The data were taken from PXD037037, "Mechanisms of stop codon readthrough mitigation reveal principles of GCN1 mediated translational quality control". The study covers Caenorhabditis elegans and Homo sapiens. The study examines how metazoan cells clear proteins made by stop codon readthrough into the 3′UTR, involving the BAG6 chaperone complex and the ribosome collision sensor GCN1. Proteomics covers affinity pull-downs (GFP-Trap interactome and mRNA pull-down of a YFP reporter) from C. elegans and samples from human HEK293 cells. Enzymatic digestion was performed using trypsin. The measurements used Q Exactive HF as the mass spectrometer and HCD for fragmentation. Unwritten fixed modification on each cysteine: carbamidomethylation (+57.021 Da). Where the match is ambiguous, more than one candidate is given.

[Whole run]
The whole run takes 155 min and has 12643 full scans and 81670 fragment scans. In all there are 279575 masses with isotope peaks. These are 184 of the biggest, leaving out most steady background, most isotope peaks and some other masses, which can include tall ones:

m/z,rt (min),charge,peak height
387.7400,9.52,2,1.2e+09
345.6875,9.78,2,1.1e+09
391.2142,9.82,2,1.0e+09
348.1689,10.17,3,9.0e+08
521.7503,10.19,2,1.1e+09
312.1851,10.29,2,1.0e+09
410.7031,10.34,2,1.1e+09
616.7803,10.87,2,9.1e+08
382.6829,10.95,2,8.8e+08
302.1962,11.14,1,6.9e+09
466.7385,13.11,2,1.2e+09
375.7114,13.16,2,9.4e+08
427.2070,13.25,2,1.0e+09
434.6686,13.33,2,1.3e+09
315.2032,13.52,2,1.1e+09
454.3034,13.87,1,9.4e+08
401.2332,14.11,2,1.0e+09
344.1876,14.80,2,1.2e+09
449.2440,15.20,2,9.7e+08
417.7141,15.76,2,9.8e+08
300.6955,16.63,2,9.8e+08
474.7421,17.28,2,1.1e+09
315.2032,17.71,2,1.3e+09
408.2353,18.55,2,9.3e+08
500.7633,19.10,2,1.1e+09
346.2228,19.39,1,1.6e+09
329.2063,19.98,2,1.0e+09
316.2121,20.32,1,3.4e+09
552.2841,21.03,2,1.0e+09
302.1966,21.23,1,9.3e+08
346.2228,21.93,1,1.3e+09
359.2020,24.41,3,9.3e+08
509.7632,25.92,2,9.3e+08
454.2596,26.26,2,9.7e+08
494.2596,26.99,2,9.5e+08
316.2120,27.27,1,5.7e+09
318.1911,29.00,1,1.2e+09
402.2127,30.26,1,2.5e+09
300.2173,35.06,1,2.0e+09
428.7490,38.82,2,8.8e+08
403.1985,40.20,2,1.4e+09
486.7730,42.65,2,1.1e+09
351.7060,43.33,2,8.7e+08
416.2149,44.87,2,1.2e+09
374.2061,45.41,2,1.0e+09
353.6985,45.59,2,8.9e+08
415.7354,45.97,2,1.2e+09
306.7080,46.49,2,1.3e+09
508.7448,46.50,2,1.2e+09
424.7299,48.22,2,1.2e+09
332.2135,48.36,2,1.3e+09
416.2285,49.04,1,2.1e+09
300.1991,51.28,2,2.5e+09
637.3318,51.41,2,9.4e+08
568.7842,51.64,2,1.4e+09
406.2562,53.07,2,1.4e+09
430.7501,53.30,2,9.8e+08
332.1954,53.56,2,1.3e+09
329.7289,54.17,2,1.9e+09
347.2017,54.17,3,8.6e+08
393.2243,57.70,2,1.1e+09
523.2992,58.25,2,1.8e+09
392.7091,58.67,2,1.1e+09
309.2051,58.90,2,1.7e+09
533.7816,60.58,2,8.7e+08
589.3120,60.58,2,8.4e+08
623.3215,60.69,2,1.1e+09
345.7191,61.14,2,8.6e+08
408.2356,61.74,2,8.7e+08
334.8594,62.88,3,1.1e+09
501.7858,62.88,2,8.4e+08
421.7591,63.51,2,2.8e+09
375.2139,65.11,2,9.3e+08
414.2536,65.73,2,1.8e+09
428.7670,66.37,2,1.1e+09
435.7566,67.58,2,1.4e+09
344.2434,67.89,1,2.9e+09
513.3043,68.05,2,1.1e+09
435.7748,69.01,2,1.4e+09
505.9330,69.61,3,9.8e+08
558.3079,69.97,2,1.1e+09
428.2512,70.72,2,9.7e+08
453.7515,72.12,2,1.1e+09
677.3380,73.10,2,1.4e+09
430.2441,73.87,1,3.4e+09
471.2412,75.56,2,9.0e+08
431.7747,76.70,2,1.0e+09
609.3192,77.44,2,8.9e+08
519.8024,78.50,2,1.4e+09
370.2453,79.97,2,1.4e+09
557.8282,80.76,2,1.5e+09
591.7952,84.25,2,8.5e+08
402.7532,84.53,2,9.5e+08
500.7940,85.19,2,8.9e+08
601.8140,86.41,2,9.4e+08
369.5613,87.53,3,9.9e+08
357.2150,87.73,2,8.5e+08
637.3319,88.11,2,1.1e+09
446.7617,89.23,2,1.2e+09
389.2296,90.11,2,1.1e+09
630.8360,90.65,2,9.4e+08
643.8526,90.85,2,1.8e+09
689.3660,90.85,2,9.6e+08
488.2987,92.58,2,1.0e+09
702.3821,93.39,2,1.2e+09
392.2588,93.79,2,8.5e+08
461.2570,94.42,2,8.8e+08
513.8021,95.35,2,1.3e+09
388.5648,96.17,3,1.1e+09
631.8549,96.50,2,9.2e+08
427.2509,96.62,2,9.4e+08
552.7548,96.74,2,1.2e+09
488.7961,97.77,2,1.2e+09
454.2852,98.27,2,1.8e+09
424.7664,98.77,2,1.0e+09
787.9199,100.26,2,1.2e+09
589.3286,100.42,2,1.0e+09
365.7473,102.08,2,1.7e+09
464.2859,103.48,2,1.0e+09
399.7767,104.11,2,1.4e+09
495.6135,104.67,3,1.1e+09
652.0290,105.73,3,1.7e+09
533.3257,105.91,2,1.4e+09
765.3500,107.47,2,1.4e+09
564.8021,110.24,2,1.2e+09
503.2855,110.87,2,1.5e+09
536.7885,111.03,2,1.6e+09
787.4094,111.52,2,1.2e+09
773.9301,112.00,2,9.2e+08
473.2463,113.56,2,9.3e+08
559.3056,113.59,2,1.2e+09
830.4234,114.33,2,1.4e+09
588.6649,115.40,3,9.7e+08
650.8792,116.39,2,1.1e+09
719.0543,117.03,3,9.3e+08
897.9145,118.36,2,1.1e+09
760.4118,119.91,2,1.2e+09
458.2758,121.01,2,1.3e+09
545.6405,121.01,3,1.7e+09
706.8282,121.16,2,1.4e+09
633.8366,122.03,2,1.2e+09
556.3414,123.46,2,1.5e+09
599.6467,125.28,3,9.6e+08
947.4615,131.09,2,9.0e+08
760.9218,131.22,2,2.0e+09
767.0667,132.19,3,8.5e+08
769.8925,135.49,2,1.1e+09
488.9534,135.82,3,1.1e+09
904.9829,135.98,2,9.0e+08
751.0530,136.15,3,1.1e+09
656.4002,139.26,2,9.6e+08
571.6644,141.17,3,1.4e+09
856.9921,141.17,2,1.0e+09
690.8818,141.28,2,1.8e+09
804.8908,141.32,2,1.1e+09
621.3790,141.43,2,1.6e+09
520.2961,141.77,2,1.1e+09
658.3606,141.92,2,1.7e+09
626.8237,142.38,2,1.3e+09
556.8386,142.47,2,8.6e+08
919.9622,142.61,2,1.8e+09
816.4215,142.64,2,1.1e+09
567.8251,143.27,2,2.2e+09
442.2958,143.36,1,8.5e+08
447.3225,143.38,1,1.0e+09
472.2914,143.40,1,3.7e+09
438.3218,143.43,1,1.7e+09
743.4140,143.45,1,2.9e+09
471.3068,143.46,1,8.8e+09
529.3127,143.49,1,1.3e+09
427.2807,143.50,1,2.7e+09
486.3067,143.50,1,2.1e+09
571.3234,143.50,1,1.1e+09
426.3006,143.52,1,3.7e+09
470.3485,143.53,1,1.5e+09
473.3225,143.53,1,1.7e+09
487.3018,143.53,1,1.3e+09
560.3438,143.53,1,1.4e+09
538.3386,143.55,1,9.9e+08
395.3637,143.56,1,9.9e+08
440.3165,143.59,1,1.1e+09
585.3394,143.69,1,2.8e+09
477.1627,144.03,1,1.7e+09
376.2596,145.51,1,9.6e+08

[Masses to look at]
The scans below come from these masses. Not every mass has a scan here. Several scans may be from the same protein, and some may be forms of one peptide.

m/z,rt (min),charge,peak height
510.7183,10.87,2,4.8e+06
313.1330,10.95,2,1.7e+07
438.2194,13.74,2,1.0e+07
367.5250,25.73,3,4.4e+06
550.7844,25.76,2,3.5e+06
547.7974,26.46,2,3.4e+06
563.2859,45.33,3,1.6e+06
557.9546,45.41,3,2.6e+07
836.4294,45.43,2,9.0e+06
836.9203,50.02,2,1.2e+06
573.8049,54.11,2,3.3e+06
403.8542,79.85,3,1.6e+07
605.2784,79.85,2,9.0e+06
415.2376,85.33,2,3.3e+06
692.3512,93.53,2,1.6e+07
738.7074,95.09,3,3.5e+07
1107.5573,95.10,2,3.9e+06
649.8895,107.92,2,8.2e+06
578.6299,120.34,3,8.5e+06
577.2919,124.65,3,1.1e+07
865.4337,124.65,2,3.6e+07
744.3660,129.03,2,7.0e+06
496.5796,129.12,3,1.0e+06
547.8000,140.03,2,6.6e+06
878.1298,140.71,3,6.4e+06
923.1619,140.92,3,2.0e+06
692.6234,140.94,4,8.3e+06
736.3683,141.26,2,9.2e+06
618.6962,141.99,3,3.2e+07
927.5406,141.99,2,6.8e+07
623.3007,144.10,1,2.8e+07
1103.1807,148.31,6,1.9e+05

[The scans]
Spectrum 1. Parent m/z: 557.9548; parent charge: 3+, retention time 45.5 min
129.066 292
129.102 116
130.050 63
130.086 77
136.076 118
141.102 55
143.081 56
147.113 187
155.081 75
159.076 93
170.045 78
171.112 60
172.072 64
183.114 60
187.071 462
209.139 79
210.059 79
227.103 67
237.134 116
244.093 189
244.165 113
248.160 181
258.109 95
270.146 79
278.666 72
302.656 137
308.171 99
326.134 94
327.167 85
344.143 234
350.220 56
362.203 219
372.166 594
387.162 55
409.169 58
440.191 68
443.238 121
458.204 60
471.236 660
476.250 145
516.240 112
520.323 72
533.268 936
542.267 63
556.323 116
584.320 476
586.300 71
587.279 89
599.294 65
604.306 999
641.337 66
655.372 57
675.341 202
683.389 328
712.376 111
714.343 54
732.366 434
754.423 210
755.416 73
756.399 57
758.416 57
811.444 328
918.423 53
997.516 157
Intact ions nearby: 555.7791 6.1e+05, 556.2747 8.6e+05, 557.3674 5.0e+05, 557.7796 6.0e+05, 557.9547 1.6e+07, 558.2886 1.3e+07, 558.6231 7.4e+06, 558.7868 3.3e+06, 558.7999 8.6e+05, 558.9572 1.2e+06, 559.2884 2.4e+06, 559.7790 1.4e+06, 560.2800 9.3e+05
Candidates:
1) YAHVIVAGEGAAGNNTK (prob. 99%)
Source protein: Peptidase M16 N-terminal domain-containing protein (ucr-2.2, Q22370)
Peak annotations: 147.113 y1, 248.160 y2, 362.203 y3, 476.250 y4, 533.268 y5, 604.306 y6, 302.656 y6++, 675.341 y7, 732.366 y8, 918.423 y10, 372.166 b3, 471.236 b4, 584.320 b5, 683.389 b6, 754.423 b7, 811.444 b8, 997.516 b10, 129.102 y1-H2O, 130.086 y1-NH3, 516.240 y5-NH3, 586.300 y6-H2O, 587.279 y6-NH3, 714.343 y8-H2O, 443.238 a4, 556.323 a5, 129.066 internal-AG, 143.081 internal-AA, 159.076 internal-GE-CO, 171.112 internal-VA, 172.072 internal-GN, 187.071 internal-GE, 209.139 internal-HV-CO, 237.134 internal-HV, 244.093 internal-GEG, 258.109 internal-AGE, 308.171 internal-AHV, 350.220 internal-HVI, 387.162 internal-GNNT, 136.076 imm Y

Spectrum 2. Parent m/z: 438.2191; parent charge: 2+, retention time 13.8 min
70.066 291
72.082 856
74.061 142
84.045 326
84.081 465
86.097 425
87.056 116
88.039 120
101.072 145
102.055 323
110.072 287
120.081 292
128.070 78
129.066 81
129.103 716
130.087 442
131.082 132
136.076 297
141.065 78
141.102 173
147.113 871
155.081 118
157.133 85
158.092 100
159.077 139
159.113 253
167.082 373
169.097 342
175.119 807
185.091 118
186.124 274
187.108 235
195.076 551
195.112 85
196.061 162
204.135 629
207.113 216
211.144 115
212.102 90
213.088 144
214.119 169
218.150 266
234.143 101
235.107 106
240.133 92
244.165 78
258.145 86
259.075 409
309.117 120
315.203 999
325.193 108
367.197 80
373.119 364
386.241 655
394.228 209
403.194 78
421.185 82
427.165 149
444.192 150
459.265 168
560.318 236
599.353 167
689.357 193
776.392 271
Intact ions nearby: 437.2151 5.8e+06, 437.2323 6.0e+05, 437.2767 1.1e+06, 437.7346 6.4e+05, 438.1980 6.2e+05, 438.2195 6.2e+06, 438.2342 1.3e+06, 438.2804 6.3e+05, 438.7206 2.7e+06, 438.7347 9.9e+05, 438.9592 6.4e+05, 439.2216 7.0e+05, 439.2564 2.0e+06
Candidates:
1) EM[Oxidation]NVAPAK (prob. 99%)
Source protein: Major sperm protein (CELE_F53B6.4, Q9XVN1)
Peak annotations: 147.113 y1, 218.150 y2, 315.203 y3, 386.241 y4, 599.353 y6, 129.103 y1-H2O, 130.087 y1-NH3, 213.088 b2-CH4SO, 259.075 b2-H2O, 373.119 b3-H2O, 102.055 a1, 240.133 internal-APA, 70.066 imm P, 72.082 imm V, 84.045 imm E-H2O, 84.081 imm K-NH3, 87.056 imm N

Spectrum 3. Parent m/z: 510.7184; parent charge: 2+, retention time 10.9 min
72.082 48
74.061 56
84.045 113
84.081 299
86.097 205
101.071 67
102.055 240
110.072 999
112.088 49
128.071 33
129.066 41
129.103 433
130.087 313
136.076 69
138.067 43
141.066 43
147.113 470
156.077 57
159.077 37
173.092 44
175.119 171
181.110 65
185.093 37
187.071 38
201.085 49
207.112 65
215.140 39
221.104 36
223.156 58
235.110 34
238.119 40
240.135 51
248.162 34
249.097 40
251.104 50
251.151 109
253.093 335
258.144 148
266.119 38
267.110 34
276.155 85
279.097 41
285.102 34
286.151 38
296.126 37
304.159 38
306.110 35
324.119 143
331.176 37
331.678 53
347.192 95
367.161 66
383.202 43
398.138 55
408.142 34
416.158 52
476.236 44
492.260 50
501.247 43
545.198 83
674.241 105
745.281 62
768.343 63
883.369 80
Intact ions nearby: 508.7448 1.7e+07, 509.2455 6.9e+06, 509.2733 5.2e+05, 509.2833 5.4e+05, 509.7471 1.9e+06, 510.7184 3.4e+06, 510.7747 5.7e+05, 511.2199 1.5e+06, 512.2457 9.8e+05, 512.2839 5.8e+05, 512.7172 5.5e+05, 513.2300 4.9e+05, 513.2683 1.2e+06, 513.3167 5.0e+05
Candidates:
1) HDYEEAEK (prob. 99%)
Source protein: Ribosomal RNA processing protein 1 homolog (rrp-1, Q18674)
Peak annotations: 147.113 y1, 276.155 y2, 347.192 y3, 476.236 y4, 768.343 y6, 883.369 y7, 253.093 b2, 416.158 b3, 545.198 b4, 674.241 b5, 745.281 b6, 129.103 y1-H2O, 130.087 y1-NH3, 258.144 y2-H2O, 173.092 internal-EA-CO, 201.085 internal-EA, 251.104 internal-DY-CO, 279.097 internal-DY, 408.142 internal-DYE, 84.045 imm E-H2O, 84.081 imm K-NH3, 102.055 imm E, 110.072 imm H, 136.076 imm Y

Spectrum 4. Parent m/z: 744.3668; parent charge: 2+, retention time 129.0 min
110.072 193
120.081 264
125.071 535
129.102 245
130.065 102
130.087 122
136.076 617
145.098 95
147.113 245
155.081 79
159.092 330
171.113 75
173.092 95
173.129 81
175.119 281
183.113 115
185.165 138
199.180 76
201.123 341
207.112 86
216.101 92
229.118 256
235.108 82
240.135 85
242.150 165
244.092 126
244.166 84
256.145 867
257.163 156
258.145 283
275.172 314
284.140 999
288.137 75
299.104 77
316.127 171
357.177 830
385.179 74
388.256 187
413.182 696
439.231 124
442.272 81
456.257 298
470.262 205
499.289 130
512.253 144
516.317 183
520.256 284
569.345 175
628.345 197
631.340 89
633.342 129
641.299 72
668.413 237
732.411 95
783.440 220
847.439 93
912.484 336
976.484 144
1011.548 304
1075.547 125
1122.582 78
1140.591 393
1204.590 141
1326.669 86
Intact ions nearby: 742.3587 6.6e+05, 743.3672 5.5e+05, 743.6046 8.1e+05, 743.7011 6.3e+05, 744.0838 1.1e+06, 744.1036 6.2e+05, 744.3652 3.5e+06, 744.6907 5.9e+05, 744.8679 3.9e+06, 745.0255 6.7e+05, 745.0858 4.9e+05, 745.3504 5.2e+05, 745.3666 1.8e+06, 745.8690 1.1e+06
Candidates:
1) PWEVEDVLPTM[Oxidation]R (prob. 85%)
2) PWEVEDVLP[Oxidation]TMR (prob. 10%)
Positional isomers that this scan does not fully resolve.
Source protein: Peptidase M16 N-terminal domain-containing protein (ucr-2.2, Q22370)
Peak annotations (best match): 175.119 y1, 520.256 y4, 633.342 y5, 732.411 y6, 847.439 y7, 976.484 y8, 1075.547 y9, 1204.590 y10, 284.140 b2, 413.182 b3, 512.253 b4, 641.299 b5, 456.257 y4-CH4SO, 569.345 y5-CH4SO, 668.413 y6-CH4SO, 783.440 y7-CH4SO, 912.484 y8-CH4SO, 1011.548 y9-CH4SO, 1140.591 y10-CH4SO, 1326.669 y11-CH4SO, 256.145 a2, 159.092 imm W

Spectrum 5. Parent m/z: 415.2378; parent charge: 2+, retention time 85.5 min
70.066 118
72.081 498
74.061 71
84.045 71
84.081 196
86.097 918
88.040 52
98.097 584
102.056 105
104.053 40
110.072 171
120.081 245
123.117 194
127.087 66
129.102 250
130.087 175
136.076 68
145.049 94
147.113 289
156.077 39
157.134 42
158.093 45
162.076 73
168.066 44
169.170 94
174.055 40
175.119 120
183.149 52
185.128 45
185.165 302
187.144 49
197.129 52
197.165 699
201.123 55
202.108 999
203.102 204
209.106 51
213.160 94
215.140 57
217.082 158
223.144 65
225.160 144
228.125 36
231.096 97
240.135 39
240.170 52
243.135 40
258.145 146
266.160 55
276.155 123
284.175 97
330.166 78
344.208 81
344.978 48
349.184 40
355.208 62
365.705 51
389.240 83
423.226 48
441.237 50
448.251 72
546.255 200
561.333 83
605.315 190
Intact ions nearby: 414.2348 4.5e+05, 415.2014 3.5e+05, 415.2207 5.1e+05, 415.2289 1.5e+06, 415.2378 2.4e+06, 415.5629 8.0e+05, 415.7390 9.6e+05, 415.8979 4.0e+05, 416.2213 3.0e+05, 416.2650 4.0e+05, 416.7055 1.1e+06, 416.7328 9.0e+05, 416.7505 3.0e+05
Candidates:
1) ELPTLEK (prob. 55%)
Peak annotations: 147.113 y1, 276.155 y2, 389.240 y3, 243.135 b2, 441.237 b4, 129.102 y1-H2O, 130.087 y1-NH3, 258.145 y2-H2O, 423.226 b4-H2O, 102.056 a1, 215.140 a2, 70.066 imm P, 74.061 imm T, 84.045 imm E-H2O, 84.081 imm K-NH3, 86.097 imm L/I

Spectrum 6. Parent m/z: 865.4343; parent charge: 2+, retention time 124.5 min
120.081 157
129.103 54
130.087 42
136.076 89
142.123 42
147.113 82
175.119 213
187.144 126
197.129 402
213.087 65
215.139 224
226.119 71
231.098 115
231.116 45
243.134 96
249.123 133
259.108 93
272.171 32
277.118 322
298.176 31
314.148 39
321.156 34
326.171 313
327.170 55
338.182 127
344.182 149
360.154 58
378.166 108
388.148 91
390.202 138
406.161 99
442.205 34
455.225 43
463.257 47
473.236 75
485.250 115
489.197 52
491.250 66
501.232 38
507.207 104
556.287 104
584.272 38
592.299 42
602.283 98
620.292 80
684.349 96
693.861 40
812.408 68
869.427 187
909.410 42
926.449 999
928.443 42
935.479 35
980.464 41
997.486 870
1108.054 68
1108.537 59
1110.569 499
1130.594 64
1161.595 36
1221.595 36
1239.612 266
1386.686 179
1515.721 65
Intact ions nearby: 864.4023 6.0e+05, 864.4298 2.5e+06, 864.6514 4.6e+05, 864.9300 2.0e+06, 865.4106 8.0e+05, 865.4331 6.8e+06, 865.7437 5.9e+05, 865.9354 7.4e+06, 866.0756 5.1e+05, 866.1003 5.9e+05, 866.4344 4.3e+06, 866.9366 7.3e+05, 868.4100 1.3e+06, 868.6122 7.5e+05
Candidates:
1) LTEFELAGGQQAFYR (prob. 99%)
Source protein: NADH dehydrogenase [ubiquinone] 1 alpha subcomplex subunit 9, mitochondrial (nduf-9, Q9N3H3)
Peak annotations: 175.119 y1, 338.182 y2, 485.250 y3, 556.287 y4, 684.349 y5, 812.408 y6, 869.427 y7, 926.449 y8, 997.486 y9, 1110.569 y10, 1239.612 y11, 1386.686 y12, 1515.721 y13, 215.139 b2, 344.182 b3, 491.250 b4, 620.292 b5, 321.156 y2-NH3, 980.464 y9-NH3, 1221.595 y11-H2O, 197.129 b2-H2O, 326.171 b3-H2O, 473.236 b4-H2O, 602.283 b5-H2O, 187.144 a2, 463.257 a4, 592.299 a5, 213.087 internal-TE-H2O, 231.098 internal-TE, 243.134 internal-EL, 249.123 internal-EF-CO, 259.108 internal-EF-H2O, 277.118 internal-EF, 314.148 internal-GQQ, 360.154 internal-TEF-H2O, 378.166 internal-TEF, 388.148 internal-EFE-H2O, 390.202 internal-FEL, 406.161 internal-EFE, 507.207 internal-TEFE, 120.081 imm F, 136.076 imm Y

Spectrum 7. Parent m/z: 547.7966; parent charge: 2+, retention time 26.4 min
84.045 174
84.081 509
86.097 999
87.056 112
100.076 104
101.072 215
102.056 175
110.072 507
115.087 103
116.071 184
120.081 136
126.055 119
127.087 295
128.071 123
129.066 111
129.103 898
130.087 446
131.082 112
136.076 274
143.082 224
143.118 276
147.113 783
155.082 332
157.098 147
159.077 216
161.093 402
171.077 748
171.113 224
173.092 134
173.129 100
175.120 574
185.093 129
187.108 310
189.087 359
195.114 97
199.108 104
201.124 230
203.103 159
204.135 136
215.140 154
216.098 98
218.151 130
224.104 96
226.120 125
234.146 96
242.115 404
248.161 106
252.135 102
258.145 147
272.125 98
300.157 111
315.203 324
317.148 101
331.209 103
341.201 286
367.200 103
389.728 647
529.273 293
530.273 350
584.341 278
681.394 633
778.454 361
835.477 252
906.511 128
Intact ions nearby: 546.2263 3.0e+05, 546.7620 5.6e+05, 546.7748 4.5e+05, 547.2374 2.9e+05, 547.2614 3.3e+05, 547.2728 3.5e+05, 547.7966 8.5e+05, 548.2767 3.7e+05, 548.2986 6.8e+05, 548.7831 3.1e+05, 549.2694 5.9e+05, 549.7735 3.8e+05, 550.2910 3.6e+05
Candidates:
1) TSAGPPPATPAK (prob. 99%)
Source protein: Letm1 RBD domain-containing protein (CELE_F30F8.9, Q8I4K3)
Peak annotations: 147.113 y1, 218.151 y2, 315.203 y3, 584.341 y6, 681.394 y7, 341.201 y7++, 778.454 y8, 389.728 y8++, 835.477 y9, 906.511 y10, 189.087 b2, 317.148 b4, 129.103 y1-H2O, 130.087 y1-NH3, 201.124 y2-NH3, 171.077 b2-H2O, 242.115 b3-H2O, 161.093 a2, 216.098 internal-SAG, 226.120 internal-AGP, 252.135 internal-GPP, 367.200 internal-PPAT, 84.081 imm K-NH3

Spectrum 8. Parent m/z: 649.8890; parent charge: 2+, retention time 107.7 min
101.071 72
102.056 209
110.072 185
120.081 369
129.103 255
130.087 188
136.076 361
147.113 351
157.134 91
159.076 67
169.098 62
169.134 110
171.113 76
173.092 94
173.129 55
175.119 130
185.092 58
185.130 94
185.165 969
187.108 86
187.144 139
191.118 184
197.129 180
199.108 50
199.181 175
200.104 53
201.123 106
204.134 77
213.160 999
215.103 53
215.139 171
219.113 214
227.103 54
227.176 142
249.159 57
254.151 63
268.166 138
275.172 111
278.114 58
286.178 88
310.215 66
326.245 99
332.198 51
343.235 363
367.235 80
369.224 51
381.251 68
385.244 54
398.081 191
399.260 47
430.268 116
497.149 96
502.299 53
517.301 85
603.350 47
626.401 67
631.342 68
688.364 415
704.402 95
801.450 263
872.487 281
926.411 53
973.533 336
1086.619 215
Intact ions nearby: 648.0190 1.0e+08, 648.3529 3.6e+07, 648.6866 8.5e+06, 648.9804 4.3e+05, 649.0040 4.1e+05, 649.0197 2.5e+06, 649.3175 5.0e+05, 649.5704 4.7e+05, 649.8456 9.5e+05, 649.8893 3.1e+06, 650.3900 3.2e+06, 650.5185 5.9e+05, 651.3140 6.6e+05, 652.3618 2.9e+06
Candidates:
1) VLLTALGNSSPVK (prob. 99%)
Source protein: Peptidase M16 N-terminal domain-containing protein (ucr-2.2, Q22370)
Peak annotations: 147.113 y1, 343.235 y3, 430.268 y4, 517.301 y5, 631.342 y6, 688.364 y7, 801.450 y8, 872.487 y9, 973.533 y10, 1086.619 y11, 213.160 b2, 326.245 b3, 129.103 y1-H2O, 130.087 y1-NH3, 185.165 a2, 157.134 internal-AL-CO, 169.134 internal-PV-CO, 171.113 internal-LG, 173.092 internal-TA, 185.092 internal-SP, 185.130 internal-AL, 187.144 internal-LT-CO, 197.129 internal-PV, 199.181 internal-LL-CO, 215.139 internal-LT, 227.176 internal-LL, 268.166 internal-LTA-H2O, 286.178 internal-LTA, 399.260 internal-LLTA

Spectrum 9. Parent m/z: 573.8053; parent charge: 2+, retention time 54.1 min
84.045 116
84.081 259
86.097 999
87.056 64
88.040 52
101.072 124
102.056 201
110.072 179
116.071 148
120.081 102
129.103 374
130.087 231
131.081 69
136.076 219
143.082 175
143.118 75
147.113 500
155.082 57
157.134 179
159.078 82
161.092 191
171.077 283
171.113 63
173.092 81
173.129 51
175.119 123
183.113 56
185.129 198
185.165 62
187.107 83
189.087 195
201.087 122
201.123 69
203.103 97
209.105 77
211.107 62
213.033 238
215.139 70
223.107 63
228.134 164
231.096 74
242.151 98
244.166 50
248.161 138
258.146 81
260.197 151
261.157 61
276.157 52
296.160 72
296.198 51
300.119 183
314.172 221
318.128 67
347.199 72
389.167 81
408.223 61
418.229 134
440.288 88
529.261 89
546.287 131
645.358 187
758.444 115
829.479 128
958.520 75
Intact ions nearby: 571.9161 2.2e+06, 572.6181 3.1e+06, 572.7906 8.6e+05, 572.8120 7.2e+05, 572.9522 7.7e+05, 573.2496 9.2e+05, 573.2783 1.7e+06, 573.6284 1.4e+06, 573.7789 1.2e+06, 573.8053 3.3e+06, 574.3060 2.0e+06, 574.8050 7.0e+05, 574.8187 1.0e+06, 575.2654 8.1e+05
Candidates:
1) STEALVQAAEK (prob. 99%)
Source protein: J domain-containing protein (dnj-30, Q95Y44)
Peak annotations: 147.113 y1, 276.157 y2, 418.229 y4, 546.287 y5, 645.358 y6, 758.444 y7, 829.479 y8, 958.520 y9, 189.087 b2, 318.128 b3, 389.167 b4, 129.103 y1-H2O, 130.087 y1-NH3, 258.146 y2-H2O, 529.261 y5-NH3, 171.077 b2-H2O, 300.119 b3-H2O, 161.092 a2, 143.082 internal-AA, 157.134 internal-AL-CO, 173.092 internal-EA-CO, 185.129 internal-AL, 201.087 internal-EA, 203.103 internal-TE-CO, 228.134 internal-VQ, 231.096 internal-TE, 296.160 internal-EAL-H2O, 314.172 internal-EAL, 84.045 imm E-H2O, 84.081 imm K-NH3, 86.097 imm L/I, 101.072 imm Q, 102.056 imm E

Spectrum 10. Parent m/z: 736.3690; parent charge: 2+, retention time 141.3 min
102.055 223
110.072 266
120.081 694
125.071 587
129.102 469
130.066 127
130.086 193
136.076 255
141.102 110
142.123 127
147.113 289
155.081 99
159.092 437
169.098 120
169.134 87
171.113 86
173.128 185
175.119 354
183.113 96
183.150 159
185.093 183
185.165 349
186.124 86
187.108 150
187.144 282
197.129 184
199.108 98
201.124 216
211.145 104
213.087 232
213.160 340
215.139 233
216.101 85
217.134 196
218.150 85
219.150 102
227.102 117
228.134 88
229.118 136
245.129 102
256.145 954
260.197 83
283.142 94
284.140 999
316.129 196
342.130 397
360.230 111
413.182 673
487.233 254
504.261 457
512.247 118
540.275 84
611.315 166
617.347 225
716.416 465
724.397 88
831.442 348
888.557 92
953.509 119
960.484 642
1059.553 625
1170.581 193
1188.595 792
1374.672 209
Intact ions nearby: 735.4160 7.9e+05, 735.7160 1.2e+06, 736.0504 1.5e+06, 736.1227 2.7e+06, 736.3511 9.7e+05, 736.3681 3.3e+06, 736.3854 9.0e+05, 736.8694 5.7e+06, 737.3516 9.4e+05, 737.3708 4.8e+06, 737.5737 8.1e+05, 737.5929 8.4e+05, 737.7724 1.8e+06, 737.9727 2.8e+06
Against scan 4, the neutral mass is about 16.00 Da lighter. Shared peaks include that scan's b2, b3, b4 and y1. Shifted by that mass: scan 4's y4 to 504.261, y5 to 617.347, y6 to 716.416, y7 to 831.442, y8 to 960.484.
Candidates:
1) PWEVEDVLPTMR (prob. 99%)
Source protein: Peptidase M16 N-terminal domain-containing protein (ucr-2.2, Q22370)
Peak annotations: 175.119 y1, 504.261 y4, 617.347 y5, 716.416 y6, 831.442 y7, 960.484 y8, 1059.553 y9, 1188.595 y10, 1374.672 y11, 284.140 b2, 413.182 b3, 512.247 b4, 487.233 y4-NH3, 1170.581 y10-H2O, 256.145 a2, 171.113 internal-PT-CO, 183.150 internal-LP-CO, 185.165 internal-VL-CO, 199.108 internal-PT, 201.124 internal-EV-CO, 211.145 internal-LP, 213.160 internal-VL, 229.118 internal-EV, 316.129 internal-WE, 102.055 imm E, 159.092 imm W

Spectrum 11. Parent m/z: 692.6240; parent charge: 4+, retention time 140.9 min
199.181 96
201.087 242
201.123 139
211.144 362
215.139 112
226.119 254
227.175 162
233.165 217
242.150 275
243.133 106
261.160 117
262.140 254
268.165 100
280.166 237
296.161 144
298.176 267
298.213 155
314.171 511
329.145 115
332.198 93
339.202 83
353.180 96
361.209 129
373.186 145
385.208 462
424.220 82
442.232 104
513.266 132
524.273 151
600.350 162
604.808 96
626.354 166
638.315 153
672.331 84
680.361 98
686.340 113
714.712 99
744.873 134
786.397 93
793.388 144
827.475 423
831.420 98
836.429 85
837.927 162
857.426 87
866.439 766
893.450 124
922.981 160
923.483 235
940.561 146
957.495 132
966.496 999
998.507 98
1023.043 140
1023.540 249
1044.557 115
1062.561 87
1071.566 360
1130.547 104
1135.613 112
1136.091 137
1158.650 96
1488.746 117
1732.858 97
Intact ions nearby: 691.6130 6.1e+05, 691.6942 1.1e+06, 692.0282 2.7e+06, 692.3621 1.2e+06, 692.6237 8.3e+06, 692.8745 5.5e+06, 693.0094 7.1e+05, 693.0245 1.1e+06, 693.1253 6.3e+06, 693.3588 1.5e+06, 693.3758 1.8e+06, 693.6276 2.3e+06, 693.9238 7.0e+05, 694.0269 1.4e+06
Candidates:
1) ALEAIGAPISIGSVELSDRLHNYVDK (prob. 98%)
Source protein: Cytochrome Oxidase Assembly subunits (coa-1, D6RYE0)
Peak annotations: 262.140 y2, 361.209 y3, 524.273 y4, 638.315 y5, 1044.557 y8, 680.361 y11++, 1488.746 y12, 744.873 y12++, 837.927 y14++, 866.439 y15++, 922.981 y16++, 966.496 y17++, 1023.043 y18++, 1071.566 y19++, 714.712 y19+++, 314.171 b3, 385.208 b4, 626.354 b7, 857.426 y15-H2O++, 957.495 y17-H2O++, 1062.561 y19-H2O++, 296.161 b3-H2O, 201.087 internal-EA, 201.123 internal-IS, 211.144 internal-PI, 215.139 internal-LE-CO, 226.119 internal-GAP, 242.150 internal-AIG, 243.133 internal-LE, 280.166 internal-PIS-H2O, 298.176 internal-PIS, 339.202 internal-IGAP, 923.483 y16++ M+1, 1023.540 y18++ M+1

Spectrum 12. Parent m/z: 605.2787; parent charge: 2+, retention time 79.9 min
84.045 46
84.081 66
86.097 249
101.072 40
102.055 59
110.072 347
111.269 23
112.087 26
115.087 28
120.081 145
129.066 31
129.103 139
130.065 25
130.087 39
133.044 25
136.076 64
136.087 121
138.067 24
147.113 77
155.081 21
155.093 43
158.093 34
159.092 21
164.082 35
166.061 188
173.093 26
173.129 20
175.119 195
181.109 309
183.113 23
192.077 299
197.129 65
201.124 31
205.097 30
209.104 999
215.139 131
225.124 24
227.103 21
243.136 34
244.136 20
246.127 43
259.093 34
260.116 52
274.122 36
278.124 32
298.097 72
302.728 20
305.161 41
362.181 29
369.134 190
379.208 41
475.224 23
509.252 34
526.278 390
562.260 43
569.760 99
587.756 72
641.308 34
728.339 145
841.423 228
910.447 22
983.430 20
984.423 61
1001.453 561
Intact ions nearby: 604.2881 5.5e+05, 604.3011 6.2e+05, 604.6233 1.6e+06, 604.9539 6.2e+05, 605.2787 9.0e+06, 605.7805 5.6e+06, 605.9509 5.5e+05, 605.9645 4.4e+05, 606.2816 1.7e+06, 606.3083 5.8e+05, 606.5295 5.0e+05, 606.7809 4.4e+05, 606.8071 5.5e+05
Candidates:
1) AHCLSDFGFR (prob. 99%)
Source protein: NADH dehydrogenase [ubiquinone] 1 alpha subcomplex subunit 9, mitochondrial (nduf-9, Q9N3H3)
Peak annotations: 175.119 y1, 379.208 y3, 526.278 y4, 641.308 y5, 728.339 y6, 841.423 y7, 1001.453 y8, 569.760 y9++, 209.104 b2, 369.134 b3, 158.093 y1-NH3, 305.161 y2-NH3, 362.181 y3-NH3, 509.252 y4-NH3, 984.423 y8-NH3, 181.109 a2, 173.129 internal-LS-CO, 183.113 internal-LS-H2O, 201.124 internal-LS, 205.097 internal-FG, 246.127 internal-CL-CO, 274.122 internal-CL, 298.097 internal-HC, 86.097 imm L/I, 110.072 imm H, 112.087 imm R-NH3, 120.081 imm F, 133.044 imm C(cam)

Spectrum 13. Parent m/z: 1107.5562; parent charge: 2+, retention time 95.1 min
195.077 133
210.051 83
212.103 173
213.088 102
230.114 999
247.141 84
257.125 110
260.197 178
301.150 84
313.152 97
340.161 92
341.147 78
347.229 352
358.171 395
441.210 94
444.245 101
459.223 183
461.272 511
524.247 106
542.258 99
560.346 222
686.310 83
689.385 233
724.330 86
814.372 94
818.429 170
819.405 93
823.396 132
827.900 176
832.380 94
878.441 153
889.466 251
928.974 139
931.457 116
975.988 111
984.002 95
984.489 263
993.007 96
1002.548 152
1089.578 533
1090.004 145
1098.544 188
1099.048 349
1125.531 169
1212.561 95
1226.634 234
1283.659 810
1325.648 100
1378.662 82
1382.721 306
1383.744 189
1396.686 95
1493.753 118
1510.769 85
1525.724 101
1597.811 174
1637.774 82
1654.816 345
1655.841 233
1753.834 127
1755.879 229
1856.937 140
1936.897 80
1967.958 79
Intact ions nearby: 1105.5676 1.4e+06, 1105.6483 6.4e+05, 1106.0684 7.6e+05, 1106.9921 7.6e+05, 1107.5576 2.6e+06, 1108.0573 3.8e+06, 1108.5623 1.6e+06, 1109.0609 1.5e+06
Candidates:
1) TQQTTGSQVGHSLAEEVNSIK (prob. 99%)
Source protein: Major sperm protein (CELE_F53B6.4, Q9XVN1)
Peak annotations: 260.197 y2, 347.229 y3, 461.272 y4, 560.346 y5, 689.385 y6, 818.429 y7, 889.466 y8, 1002.548 y9, 1089.578 y10, 1226.634 y11, 1283.659 y12, 1382.721 y13, 1510.769 y14, 1597.811 y15, 1654.816 y16, 1755.879 y17, 878.441 y17++, 1856.937 y18, 928.974 y18++, 993.007 y19++, 230.114 b2, 358.171 b3, 459.223 b4, 832.380 b8, 931.457 b9, 1125.531 b11, 1212.561 b12, 1325.648 b13, 1396.686 b14, 1525.724 b15, 827.900 b16++, 1753.834 b17, 444.245 y4-NH3, 1493.753 y14-NH3, 819.405 y16-NH3++, 1967.958 y19-NH3, 984.002 y19-H2O++, 984.489 y19-NH3++, 212.103 b2-H2O, 213.088 b2-NH3, 340.161 b3-H2O, 341.147 b3-NH3, 441.210 b4-H2O, 542.258 b5-H2O, 686.310 b7-H2O, 814.372 b8-H2O, 1378.662 b14-H2O, 1936.897 b19-H2O, 1098.544 precursor-H2O++, 1099.048 precursor-NH3++, 257.125 internal-QQ, 301.150 internal-VNS

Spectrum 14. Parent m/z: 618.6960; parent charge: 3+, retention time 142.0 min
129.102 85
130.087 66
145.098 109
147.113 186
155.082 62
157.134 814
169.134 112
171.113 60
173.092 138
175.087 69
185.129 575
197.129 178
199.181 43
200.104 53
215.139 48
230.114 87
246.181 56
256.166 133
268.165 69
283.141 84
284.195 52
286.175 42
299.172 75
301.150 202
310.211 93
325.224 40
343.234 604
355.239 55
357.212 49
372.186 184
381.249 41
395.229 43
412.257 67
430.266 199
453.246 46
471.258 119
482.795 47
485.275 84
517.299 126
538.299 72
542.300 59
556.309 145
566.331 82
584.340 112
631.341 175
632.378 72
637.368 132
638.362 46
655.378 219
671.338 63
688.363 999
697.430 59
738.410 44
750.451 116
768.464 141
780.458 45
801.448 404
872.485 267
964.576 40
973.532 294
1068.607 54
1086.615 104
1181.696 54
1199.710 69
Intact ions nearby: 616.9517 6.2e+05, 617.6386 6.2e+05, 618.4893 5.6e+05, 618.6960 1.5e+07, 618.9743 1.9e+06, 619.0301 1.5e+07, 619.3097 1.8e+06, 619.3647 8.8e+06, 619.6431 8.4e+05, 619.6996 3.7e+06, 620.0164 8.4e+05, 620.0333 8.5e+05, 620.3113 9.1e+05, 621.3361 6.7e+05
Compared with scan 8, the neutral mass is about 555.30 Da heavier. The peaks in common include scan 8's y4, y5, y6, y7, y8, y9, y10 and y11. Moved by the same mass: that scan's b2 to 768.464 (b8 here).
Candidates:
1) ALATQAVLLTALGNSSPVK (prob. 99%)
Source protein: Peptidase M16 N-terminal domain-containing protein (ucr-2.2, Q22370)
Peak annotations: 147.113 y1, 246.181 y2, 343.234 y3, 430.266 y4, 517.299 y5, 631.341 y6, 688.363 y7, 801.448 y8, 872.485 y9, 973.532 y10, 1086.615 y11, 1199.710 y12, 185.129 b2, 256.166 b3, 357.212 b4, 485.275 b5, 556.309 b6, 655.378 b7, 768.464 b8, 129.102 y1-H2O, 130.087 y1-NH3, 325.224 y3-H2O, 412.257 y4-H2O, 671.338 y7-NH3, 1068.607 y11-H2O, 1181.696 y12-H2O, 538.299 b6-H2O, 637.368 b7-H2O, 750.451 b8-H2O, 964.576 b10-H2O, 157.134 a2, 145.098 internal-AT-CO, 155.082 internal-AT-H2O, 169.134 internal-PV-CO, 171.113 internal-AV, 173.092 internal-AT, 197.129 internal-PV, 200.104 internal-QA, 215.139 internal-LT, 230.114 internal-TQ, 268.165 internal-LAT-H2O, 283.141 internal-ATQ-H2O, 284.195 internal-AVL, 286.175 internal-LAT, 299.172 internal-QAV, 301.150 internal-ATQ, 372.186 internal-ATQA

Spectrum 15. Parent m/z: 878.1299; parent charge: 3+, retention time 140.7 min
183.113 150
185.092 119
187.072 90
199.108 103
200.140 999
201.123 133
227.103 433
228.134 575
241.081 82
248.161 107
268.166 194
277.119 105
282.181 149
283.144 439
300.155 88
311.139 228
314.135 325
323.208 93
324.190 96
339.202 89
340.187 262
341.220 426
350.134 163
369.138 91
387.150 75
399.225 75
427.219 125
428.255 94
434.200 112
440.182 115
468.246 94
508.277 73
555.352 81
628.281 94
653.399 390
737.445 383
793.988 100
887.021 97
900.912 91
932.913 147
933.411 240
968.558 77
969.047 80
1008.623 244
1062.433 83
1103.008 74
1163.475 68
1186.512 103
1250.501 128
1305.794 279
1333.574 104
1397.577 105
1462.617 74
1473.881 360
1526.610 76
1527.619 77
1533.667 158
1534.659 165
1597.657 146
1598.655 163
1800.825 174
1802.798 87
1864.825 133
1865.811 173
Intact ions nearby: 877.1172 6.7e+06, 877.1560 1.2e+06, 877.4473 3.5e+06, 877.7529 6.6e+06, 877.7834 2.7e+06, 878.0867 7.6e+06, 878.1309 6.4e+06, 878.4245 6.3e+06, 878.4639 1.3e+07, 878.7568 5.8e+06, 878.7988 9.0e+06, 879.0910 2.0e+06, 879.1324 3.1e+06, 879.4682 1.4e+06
Candidates:
1) YFEEQYGELPAPSLPLRSPPLTK (prob. 90%)
Source protein: NADH dehydrogenase [ubiquinone] 1 alpha subcomplex subunit 9, mitochondrial (nduf-9, Q9N3H3)
Peak annotations: 248.161 y2, 555.352 y5, 1008.623 y9, 1305.794 y12, 653.399 y12++, 1473.881 y14, 737.445 y14++, 793.988 y15++, 887.021 y17++, 968.558 y18++, 311.139 b2, 440.182 b3, 283.144 a2, 282.181 internal-LPA, 300.155 internal-GEL, 340.187 internal-ELP, 350.134 internal-YGE, 387.150 internal-EEQ

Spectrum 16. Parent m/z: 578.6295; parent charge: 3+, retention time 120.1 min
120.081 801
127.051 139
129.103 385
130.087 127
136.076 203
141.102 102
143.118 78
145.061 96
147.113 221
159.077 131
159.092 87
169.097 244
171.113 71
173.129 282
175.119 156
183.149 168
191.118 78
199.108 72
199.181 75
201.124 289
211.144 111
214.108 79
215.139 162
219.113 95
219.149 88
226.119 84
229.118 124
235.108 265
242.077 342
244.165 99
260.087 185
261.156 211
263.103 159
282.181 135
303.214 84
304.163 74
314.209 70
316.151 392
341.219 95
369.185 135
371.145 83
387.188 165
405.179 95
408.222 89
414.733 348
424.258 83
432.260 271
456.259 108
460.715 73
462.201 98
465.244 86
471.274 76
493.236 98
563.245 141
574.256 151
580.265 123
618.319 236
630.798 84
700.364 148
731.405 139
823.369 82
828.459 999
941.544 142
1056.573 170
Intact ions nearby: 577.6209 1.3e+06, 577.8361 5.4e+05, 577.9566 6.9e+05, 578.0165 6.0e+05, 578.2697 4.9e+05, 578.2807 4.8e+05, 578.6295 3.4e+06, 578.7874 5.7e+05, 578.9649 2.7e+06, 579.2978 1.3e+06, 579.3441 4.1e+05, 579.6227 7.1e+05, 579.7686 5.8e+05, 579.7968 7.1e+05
Candidates:
1) GSDFASLDLPIADERK (prob. 99%)
Source protein: Notch ligand osm-11 (osm-11, O45346)
Peak annotations: 147.113 y1, 303.214 y2, 432.260 y3, 618.319 y5, 731.405 y6, 828.459 y7, 414.733 y7++, 941.544 y8, 471.274 y8++, 1056.573 y9, 145.061 b2, 260.087 b3, 129.103 y1-H2O, 130.087 y1-NH3, 127.051 b2-H2O, 242.077 b3-H2O, 159.077 internal-AS, 173.129 internal-SL-CO, 183.149 internal-LP-CO, 191.118 internal-FA-CO, 201.124 internal-SL, 211.144 internal-LP, 219.113 internal-FA, 229.118 internal-LD, 235.108 internal-DF-CO, 263.103 internal-DF, 282.181 internal-PIA, 316.151 internal-SLD, 387.188 internal-ASLD, 120.081 imm F

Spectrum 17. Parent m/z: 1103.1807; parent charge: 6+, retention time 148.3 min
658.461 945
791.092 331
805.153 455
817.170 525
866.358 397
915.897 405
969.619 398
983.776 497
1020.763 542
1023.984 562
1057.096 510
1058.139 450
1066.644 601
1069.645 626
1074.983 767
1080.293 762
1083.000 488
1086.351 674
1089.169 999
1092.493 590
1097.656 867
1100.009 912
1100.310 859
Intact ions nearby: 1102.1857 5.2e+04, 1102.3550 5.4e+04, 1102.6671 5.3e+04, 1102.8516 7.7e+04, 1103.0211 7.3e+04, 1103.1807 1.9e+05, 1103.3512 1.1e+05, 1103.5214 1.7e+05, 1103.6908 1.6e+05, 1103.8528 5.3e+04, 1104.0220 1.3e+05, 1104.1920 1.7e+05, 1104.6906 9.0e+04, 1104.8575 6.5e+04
Candidates: no confident match

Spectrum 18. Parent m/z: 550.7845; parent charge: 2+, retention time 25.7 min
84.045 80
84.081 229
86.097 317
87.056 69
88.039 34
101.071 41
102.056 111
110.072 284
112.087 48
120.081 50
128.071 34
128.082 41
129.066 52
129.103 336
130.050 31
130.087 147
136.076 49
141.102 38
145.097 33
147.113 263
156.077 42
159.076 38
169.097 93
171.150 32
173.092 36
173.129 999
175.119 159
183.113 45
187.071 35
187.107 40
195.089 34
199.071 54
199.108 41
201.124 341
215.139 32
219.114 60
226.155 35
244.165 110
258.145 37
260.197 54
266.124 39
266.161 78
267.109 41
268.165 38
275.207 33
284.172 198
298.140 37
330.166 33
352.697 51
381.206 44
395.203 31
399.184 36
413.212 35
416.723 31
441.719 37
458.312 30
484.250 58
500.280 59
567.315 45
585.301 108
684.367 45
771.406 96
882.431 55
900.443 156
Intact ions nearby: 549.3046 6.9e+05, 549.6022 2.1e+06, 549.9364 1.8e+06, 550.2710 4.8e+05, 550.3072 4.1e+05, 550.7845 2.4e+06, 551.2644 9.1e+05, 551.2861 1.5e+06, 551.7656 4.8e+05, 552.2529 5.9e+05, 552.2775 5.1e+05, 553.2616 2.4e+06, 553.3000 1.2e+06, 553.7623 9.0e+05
Candidates:
1) SIESVTAEHK (prob. 99%)
Source protein: Conserved Cysteine/Glycine domain protein (ccg-1, Q9NA39)
Peak annotations: 147.113 y1, 284.172 y2, 413.212 y3, 484.250 y4, 585.301 y5, 684.367 y6, 771.406 y7, 900.443 y8, 201.124 b2, 330.166 b3, 129.103 y1-H2O, 130.087 y1-NH3, 266.161 y2-H2O, 395.203 y3-H2O, 882.431 y8-H2O, 441.719 y8-H2O++, 183.113 b2-H2O, 399.184 b4-H2O, 173.129 a2, 145.097 internal-TA-CO, 169.097 internal-SV-H2O, 173.092 internal-TA, 187.107 internal-SV, 267.109 internal-EH, 84.045 imm E-H2O, 84.081 imm K-NH3, 86.097 imm L/I, 102.056 imm E, 110.072 imm H

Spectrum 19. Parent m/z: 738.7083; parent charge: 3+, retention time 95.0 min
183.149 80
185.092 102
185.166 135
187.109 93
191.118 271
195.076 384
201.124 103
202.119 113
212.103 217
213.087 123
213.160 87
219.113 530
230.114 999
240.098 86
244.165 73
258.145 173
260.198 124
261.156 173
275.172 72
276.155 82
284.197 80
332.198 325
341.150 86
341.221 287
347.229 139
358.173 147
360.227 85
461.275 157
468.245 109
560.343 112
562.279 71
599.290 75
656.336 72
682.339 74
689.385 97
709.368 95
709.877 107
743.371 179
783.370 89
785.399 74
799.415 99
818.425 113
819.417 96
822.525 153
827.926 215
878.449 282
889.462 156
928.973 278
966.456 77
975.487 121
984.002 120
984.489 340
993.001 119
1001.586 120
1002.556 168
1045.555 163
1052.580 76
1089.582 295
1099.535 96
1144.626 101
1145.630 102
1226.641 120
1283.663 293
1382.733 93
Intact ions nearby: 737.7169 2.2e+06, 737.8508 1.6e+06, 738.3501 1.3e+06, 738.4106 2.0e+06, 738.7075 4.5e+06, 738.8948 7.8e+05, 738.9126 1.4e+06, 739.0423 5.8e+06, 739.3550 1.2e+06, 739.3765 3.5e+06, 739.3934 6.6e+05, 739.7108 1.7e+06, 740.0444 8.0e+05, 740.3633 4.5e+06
The same neutral mass as scan 13, at another charge and at about the same time. The peaks in common include that scan's y9, y10, y11, y12, y13, y17++, y18++ and y19++.
Candidates:
1) TQQTTGSQVGHSLAEEVNSIK (prob. 99%)
Source protein: Major sperm protein (CELE_F53B6.4, Q9XVN1)
Peak annotations: 260.198 y2, 347.229 y3, 461.275 y4, 560.343 y5, 689.385 y6, 818.425 y7, 889.462 y8, 1002.556 y9, 1089.582 y10, 1226.641 y11, 1283.663 y12, 1382.733 y13, 799.415 y15++, 827.926 y16++, 878.449 y17++, 928.973 y18++, 993.001 y19++, 230.114 b2, 358.173 b3, 819.417 y16-NH3++, 984.002 y19-H2O++, 984.489 y19-NH3++, 212.103 b2-H2O, 213.087 b2-NH3, 341.150 b3-NH3, 202.119 a2, 201.124 internal-SL

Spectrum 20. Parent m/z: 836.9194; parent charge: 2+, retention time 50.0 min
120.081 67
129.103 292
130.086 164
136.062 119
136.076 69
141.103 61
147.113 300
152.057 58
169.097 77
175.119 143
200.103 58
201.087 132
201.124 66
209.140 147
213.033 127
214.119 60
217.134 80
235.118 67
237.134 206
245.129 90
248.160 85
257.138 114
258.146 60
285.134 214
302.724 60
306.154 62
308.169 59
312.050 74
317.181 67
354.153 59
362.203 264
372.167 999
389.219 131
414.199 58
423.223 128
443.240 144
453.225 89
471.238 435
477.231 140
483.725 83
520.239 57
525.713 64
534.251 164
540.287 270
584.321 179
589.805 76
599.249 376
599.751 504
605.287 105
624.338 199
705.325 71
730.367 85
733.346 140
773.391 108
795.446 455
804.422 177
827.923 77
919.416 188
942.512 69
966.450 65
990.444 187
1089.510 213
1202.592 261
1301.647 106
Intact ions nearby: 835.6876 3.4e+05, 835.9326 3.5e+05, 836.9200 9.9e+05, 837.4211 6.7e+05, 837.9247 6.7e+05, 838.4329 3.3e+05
Compared with scan 1, the neutral mass is about 0.98 Da heavier. Recurring here: scan 1's b3, b4, b5, y1, y2 and y3. Moved by the same mass: that scan's y4 to 477.231, y5 to 534.251, y6 to 605.287, y8 to 733.346, y10 to 919.416.
Candidates:
1) YAHVIVAGEGAAGN[Deamidated]NTK (prob. 95%)
Source protein: Peptidase M16 N-terminal domain-containing protein (ucr-2.2, Q22370)
Peak annotations: 147.113 y1, 248.160 y2, 362.203 y3, 477.231 y4, 534.251 y5, 605.287 y6, 733.346 y8, 919.416 y10, 990.444 y11, 1089.510 y12, 1202.592 y13, 1301.647 y14, 372.167 b3, 471.238 b4, 584.321 b5, 129.103 y1-H2O, 130.086 y1-NH3, 354.153 b3-H2O, 453.225 b4-H2O, 589.805 b13-H2O++, 443.240 a4, 827.923 precursor-H2O++, 200.103 internal-GAA, 209.140 internal-HV-CO, 237.134 internal-HV, 308.169 internal-AHV, 136.076 imm Y

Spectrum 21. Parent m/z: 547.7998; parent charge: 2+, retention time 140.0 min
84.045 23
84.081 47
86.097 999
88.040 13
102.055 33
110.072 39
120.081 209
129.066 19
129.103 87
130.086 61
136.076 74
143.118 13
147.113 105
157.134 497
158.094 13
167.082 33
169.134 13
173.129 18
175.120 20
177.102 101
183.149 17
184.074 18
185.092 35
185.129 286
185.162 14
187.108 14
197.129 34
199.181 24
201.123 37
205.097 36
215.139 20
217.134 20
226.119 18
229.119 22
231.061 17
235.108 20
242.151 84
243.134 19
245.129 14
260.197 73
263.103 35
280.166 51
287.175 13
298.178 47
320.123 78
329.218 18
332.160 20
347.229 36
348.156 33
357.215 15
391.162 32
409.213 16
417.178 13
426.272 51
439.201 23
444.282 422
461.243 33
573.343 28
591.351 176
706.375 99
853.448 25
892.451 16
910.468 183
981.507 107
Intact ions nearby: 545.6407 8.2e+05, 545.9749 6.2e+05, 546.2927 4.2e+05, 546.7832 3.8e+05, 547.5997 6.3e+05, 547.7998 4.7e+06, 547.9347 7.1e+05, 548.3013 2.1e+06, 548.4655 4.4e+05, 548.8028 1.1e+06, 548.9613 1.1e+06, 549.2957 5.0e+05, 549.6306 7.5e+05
Candidates:
1) LAGFDFPSLK (prob. 99%)
Source protein: Hepatocyte growth factor-regulated tyrosine kinase substrate (hgrs-1, Q17796)
Peak annotations: 147.113 y1, 260.197 y2, 347.229 y3, 444.282 y4, 591.351 y5, 706.375 y6, 853.448 y7, 910.468 y8, 981.507 y9, 185.129 b2, 242.151 b3, 129.103 y1-H2O, 130.086 y1-NH3, 329.218 y3-H2O, 426.272 y4-H2O, 573.343 y5-H2O, 287.175 y5-H2O++, 892.451 y8-H2O, 157.134 a2, 129.066 internal-AG, 167.082 internal-PS-H2O, 173.129 internal-SL-CO, 177.102 internal-GF-CO, 185.092 internal-PS, 201.123 internal-SL, 205.097 internal-GF, 217.134 internal-FP-CO, 235.108 internal-FD-CO, 245.129 internal-FP, 263.103 internal-FD, 280.166 internal-PSL-H2O, 298.178 internal-PSL, 320.123 internal-GFD, 332.160 internal-FPS, 391.162 internal-AGFD, 84.081 imm K-NH3, 86.097 imm L/I, 88.040 imm D, 120.081 imm F

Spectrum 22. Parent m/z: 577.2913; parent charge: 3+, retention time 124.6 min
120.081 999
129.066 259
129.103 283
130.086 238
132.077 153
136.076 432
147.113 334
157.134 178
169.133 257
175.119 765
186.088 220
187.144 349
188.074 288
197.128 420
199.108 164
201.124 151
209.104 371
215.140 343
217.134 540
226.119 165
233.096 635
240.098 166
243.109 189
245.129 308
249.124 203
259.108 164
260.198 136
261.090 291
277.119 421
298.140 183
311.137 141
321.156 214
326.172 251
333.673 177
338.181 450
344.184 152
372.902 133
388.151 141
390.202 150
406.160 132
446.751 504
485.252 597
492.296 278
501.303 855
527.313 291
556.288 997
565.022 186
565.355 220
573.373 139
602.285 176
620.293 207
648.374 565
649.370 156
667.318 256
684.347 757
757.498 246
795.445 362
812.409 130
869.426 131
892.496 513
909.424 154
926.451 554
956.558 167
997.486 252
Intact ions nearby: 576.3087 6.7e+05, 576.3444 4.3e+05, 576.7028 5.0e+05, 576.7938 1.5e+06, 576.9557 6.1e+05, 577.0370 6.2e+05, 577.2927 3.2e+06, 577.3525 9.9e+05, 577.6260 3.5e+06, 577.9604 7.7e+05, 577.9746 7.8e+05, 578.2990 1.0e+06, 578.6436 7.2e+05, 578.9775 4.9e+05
Same neutral mass as scan 6, at another charge and at about the same time. Recurring here: that scan's y2, y3, y4, y5, y6, y7, y8 and y9.
Candidates:
1) LTEFELAGGQQAFYR (prob. 99%)
Source protein: NADH dehydrogenase [ubiquinone] 1 alpha subcomplex subunit 9, mitochondrial (nduf-9, Q9N3H3)
Peak annotations: 175.119 y1, 338.181 y2, 485.252 y3, 556.288 y4, 684.347 y5, 812.409 y6, 869.426 y7, 926.451 y8, 997.486 y9, 215.140 b2, 344.184 b3, 620.293 b5, 321.156 y2-NH3, 667.318 y5-NH3, 909.424 y8-NH3, 197.128 b2-H2O, 326.172 b3-H2O, 602.285 b5-H2O, 187.144 a2, 129.066 internal-AG, 186.088 internal-GQ, 243.109 internal-GGQ, 249.124 internal-EF-CO, 259.108 internal-EF-H2O, 277.119 internal-EF, 311.137 internal-FY, 388.151 internal-EFE-H2O, 390.202 internal-FEL, 406.160 internal-EFE, 120.081 imm F, 136.076 imm Y

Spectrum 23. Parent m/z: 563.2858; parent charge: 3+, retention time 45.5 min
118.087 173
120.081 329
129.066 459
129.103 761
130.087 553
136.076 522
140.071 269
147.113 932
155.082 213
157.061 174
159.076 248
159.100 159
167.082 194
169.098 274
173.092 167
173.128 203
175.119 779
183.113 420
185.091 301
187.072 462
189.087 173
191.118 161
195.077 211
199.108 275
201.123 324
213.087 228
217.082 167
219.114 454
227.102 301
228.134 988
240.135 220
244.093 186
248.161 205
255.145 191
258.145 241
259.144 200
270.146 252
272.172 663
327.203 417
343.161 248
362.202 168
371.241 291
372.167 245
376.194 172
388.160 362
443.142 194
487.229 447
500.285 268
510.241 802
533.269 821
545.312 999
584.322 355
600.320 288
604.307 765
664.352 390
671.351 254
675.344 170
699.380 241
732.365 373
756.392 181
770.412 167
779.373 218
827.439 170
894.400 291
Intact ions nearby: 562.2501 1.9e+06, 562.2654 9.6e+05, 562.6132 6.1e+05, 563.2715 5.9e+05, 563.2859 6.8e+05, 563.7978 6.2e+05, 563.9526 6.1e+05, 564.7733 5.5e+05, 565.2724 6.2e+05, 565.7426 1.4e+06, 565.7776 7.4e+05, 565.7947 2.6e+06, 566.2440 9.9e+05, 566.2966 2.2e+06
Against scan 1, the neutral mass is about 15.99 Da heavier. The peaks in common include that scan's y1, y2, y3, y5, y6, y7 and y8. Moved by the same mass: that scan's b3 to 388.160, b4 to 487.229, b5 to 600.320, b6 to 699.380, b7 to 770.412.
Candidates:
1) YAH[Oxidation]VIVAGEGAAGNNTK (prob. 70%)
Source protein: Peptidase M16 N-terminal domain-containing protein (ucr-2.2, Q22370), if the peptide is right
Peak annotations: 147.113 y1, 248.161 y2, 362.202 y3, 533.269 y5, 604.307 y6, 675.344 y7, 732.365 y8, 388.160 b3, 487.229 b4, 600.320 b5, 699.380 b6, 770.412 b7, 827.439 b8, 129.103 y1-H2O, 130.087 y1-NH3, 173.092 y3-NH3++, 228.134 internal-VAG, 244.093 internal-GEG, 136.076 imm Y

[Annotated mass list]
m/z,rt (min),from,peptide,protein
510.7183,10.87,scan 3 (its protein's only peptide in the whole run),HDYEEAEK,rrp-1 (rests on one peptide)
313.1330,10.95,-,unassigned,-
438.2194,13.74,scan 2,EM[Oxidation]NVAPAK,Major sperm protein (Q9XVN1)
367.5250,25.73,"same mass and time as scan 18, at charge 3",SIESVTAEHK,ccg-1
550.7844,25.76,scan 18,SIESVTAEHK,ccg-1
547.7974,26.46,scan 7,TSAGPPPATPAK,Letm1 RBD domain-containing protein (Q8I4K3)
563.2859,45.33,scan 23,YAH[Oxidation]VIVAGEGAAGNNTK (uncertain),"ucr-2.2, if the peptide is right"
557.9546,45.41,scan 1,YAHVIVAGEGAAGNNTK,ucr-2.2
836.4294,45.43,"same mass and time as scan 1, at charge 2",YAHVIVAGEGAAGNNTK,ucr-2.2
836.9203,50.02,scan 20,YAHVIVAGEGAAGN[Deamidated]NTK,ucr-2.2
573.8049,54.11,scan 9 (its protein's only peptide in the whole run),STEALVQAAEK,dnj-30 (rests on one peptide)
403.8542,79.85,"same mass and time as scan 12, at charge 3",AHCLSDFGFR,nduf-9
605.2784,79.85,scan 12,AHCLSDFGFR,nduf-9
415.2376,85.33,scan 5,ELPTLEK (uncertain),-
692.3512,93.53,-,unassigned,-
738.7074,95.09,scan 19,TQQTTGSQVGHSLAEEVNSIK,Major sperm protein (Q9XVN1)
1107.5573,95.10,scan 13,TQQTTGSQVGHSLAEEVNSIK,Major sperm protein (Q9XVN1)
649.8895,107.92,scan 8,VLLTALGNSSPVK,ucr-2.2
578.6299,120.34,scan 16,GSDFASLDLPIADERK,osm-11
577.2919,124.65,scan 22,LTEFELAGGQQAFYR,nduf-9
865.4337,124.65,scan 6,LTEFELAGGQQAFYR,nduf-9
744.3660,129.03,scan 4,PWEVEDVLPTM[Oxidation]R (site uncertain),ucr-2.2
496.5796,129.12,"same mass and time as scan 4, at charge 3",PWEVEDVLPTM[Oxidation]R (site uncertain),ucr-2.2
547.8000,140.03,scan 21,LAGFDFPSLK,hgrs-1
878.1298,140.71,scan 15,YFEEQYGELPAPSLPLRSPPLTK,nduf-9
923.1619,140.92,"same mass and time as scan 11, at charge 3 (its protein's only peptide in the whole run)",ALEAIGAPISIGSVELSDRLHNYVDK,coa-1 (rests on one peptide)
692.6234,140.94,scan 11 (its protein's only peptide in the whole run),ALEAIGAPISIGSVELSDRLHNYVDK,coa-1 (rests on one peptide)
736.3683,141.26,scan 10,PWEVEDVLPTMR,ucr-2.2
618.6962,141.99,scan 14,ALATQAVLLTALGNSSPVK,ucr-2.2
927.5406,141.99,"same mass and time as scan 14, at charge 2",ALATQAVLLTALGNSSPVK,ucr-2.2
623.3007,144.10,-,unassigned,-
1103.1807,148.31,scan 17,unassigned,-

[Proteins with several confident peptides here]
- Scans 1, 4, 8, 10, 14 and 20: 4 peptides of Peptidase M16 N-terminal domain-containing protein (ucr-2.2, Q22370). These scans cover residues 132-143 and 249-284 of its 422 residues. Scan 23 may belong here too.
- Scans 2, 13 and 19: 2 peptides of Major sperm protein (CELE_F53B6.4, Q9XVN1). These scans cover residues 212-232 and 236-243 of its 342 residues.
- Scans 6, 12, 15 and 22: 3 peptides of NADH dehydrogenase [ubiquinone] 1 alpha subcomplex subunit 9, mitochondrial (nduf-9, Q9N3H3). These scans cover residues 300-309, 369-383 and 388-410 of its 431 residues.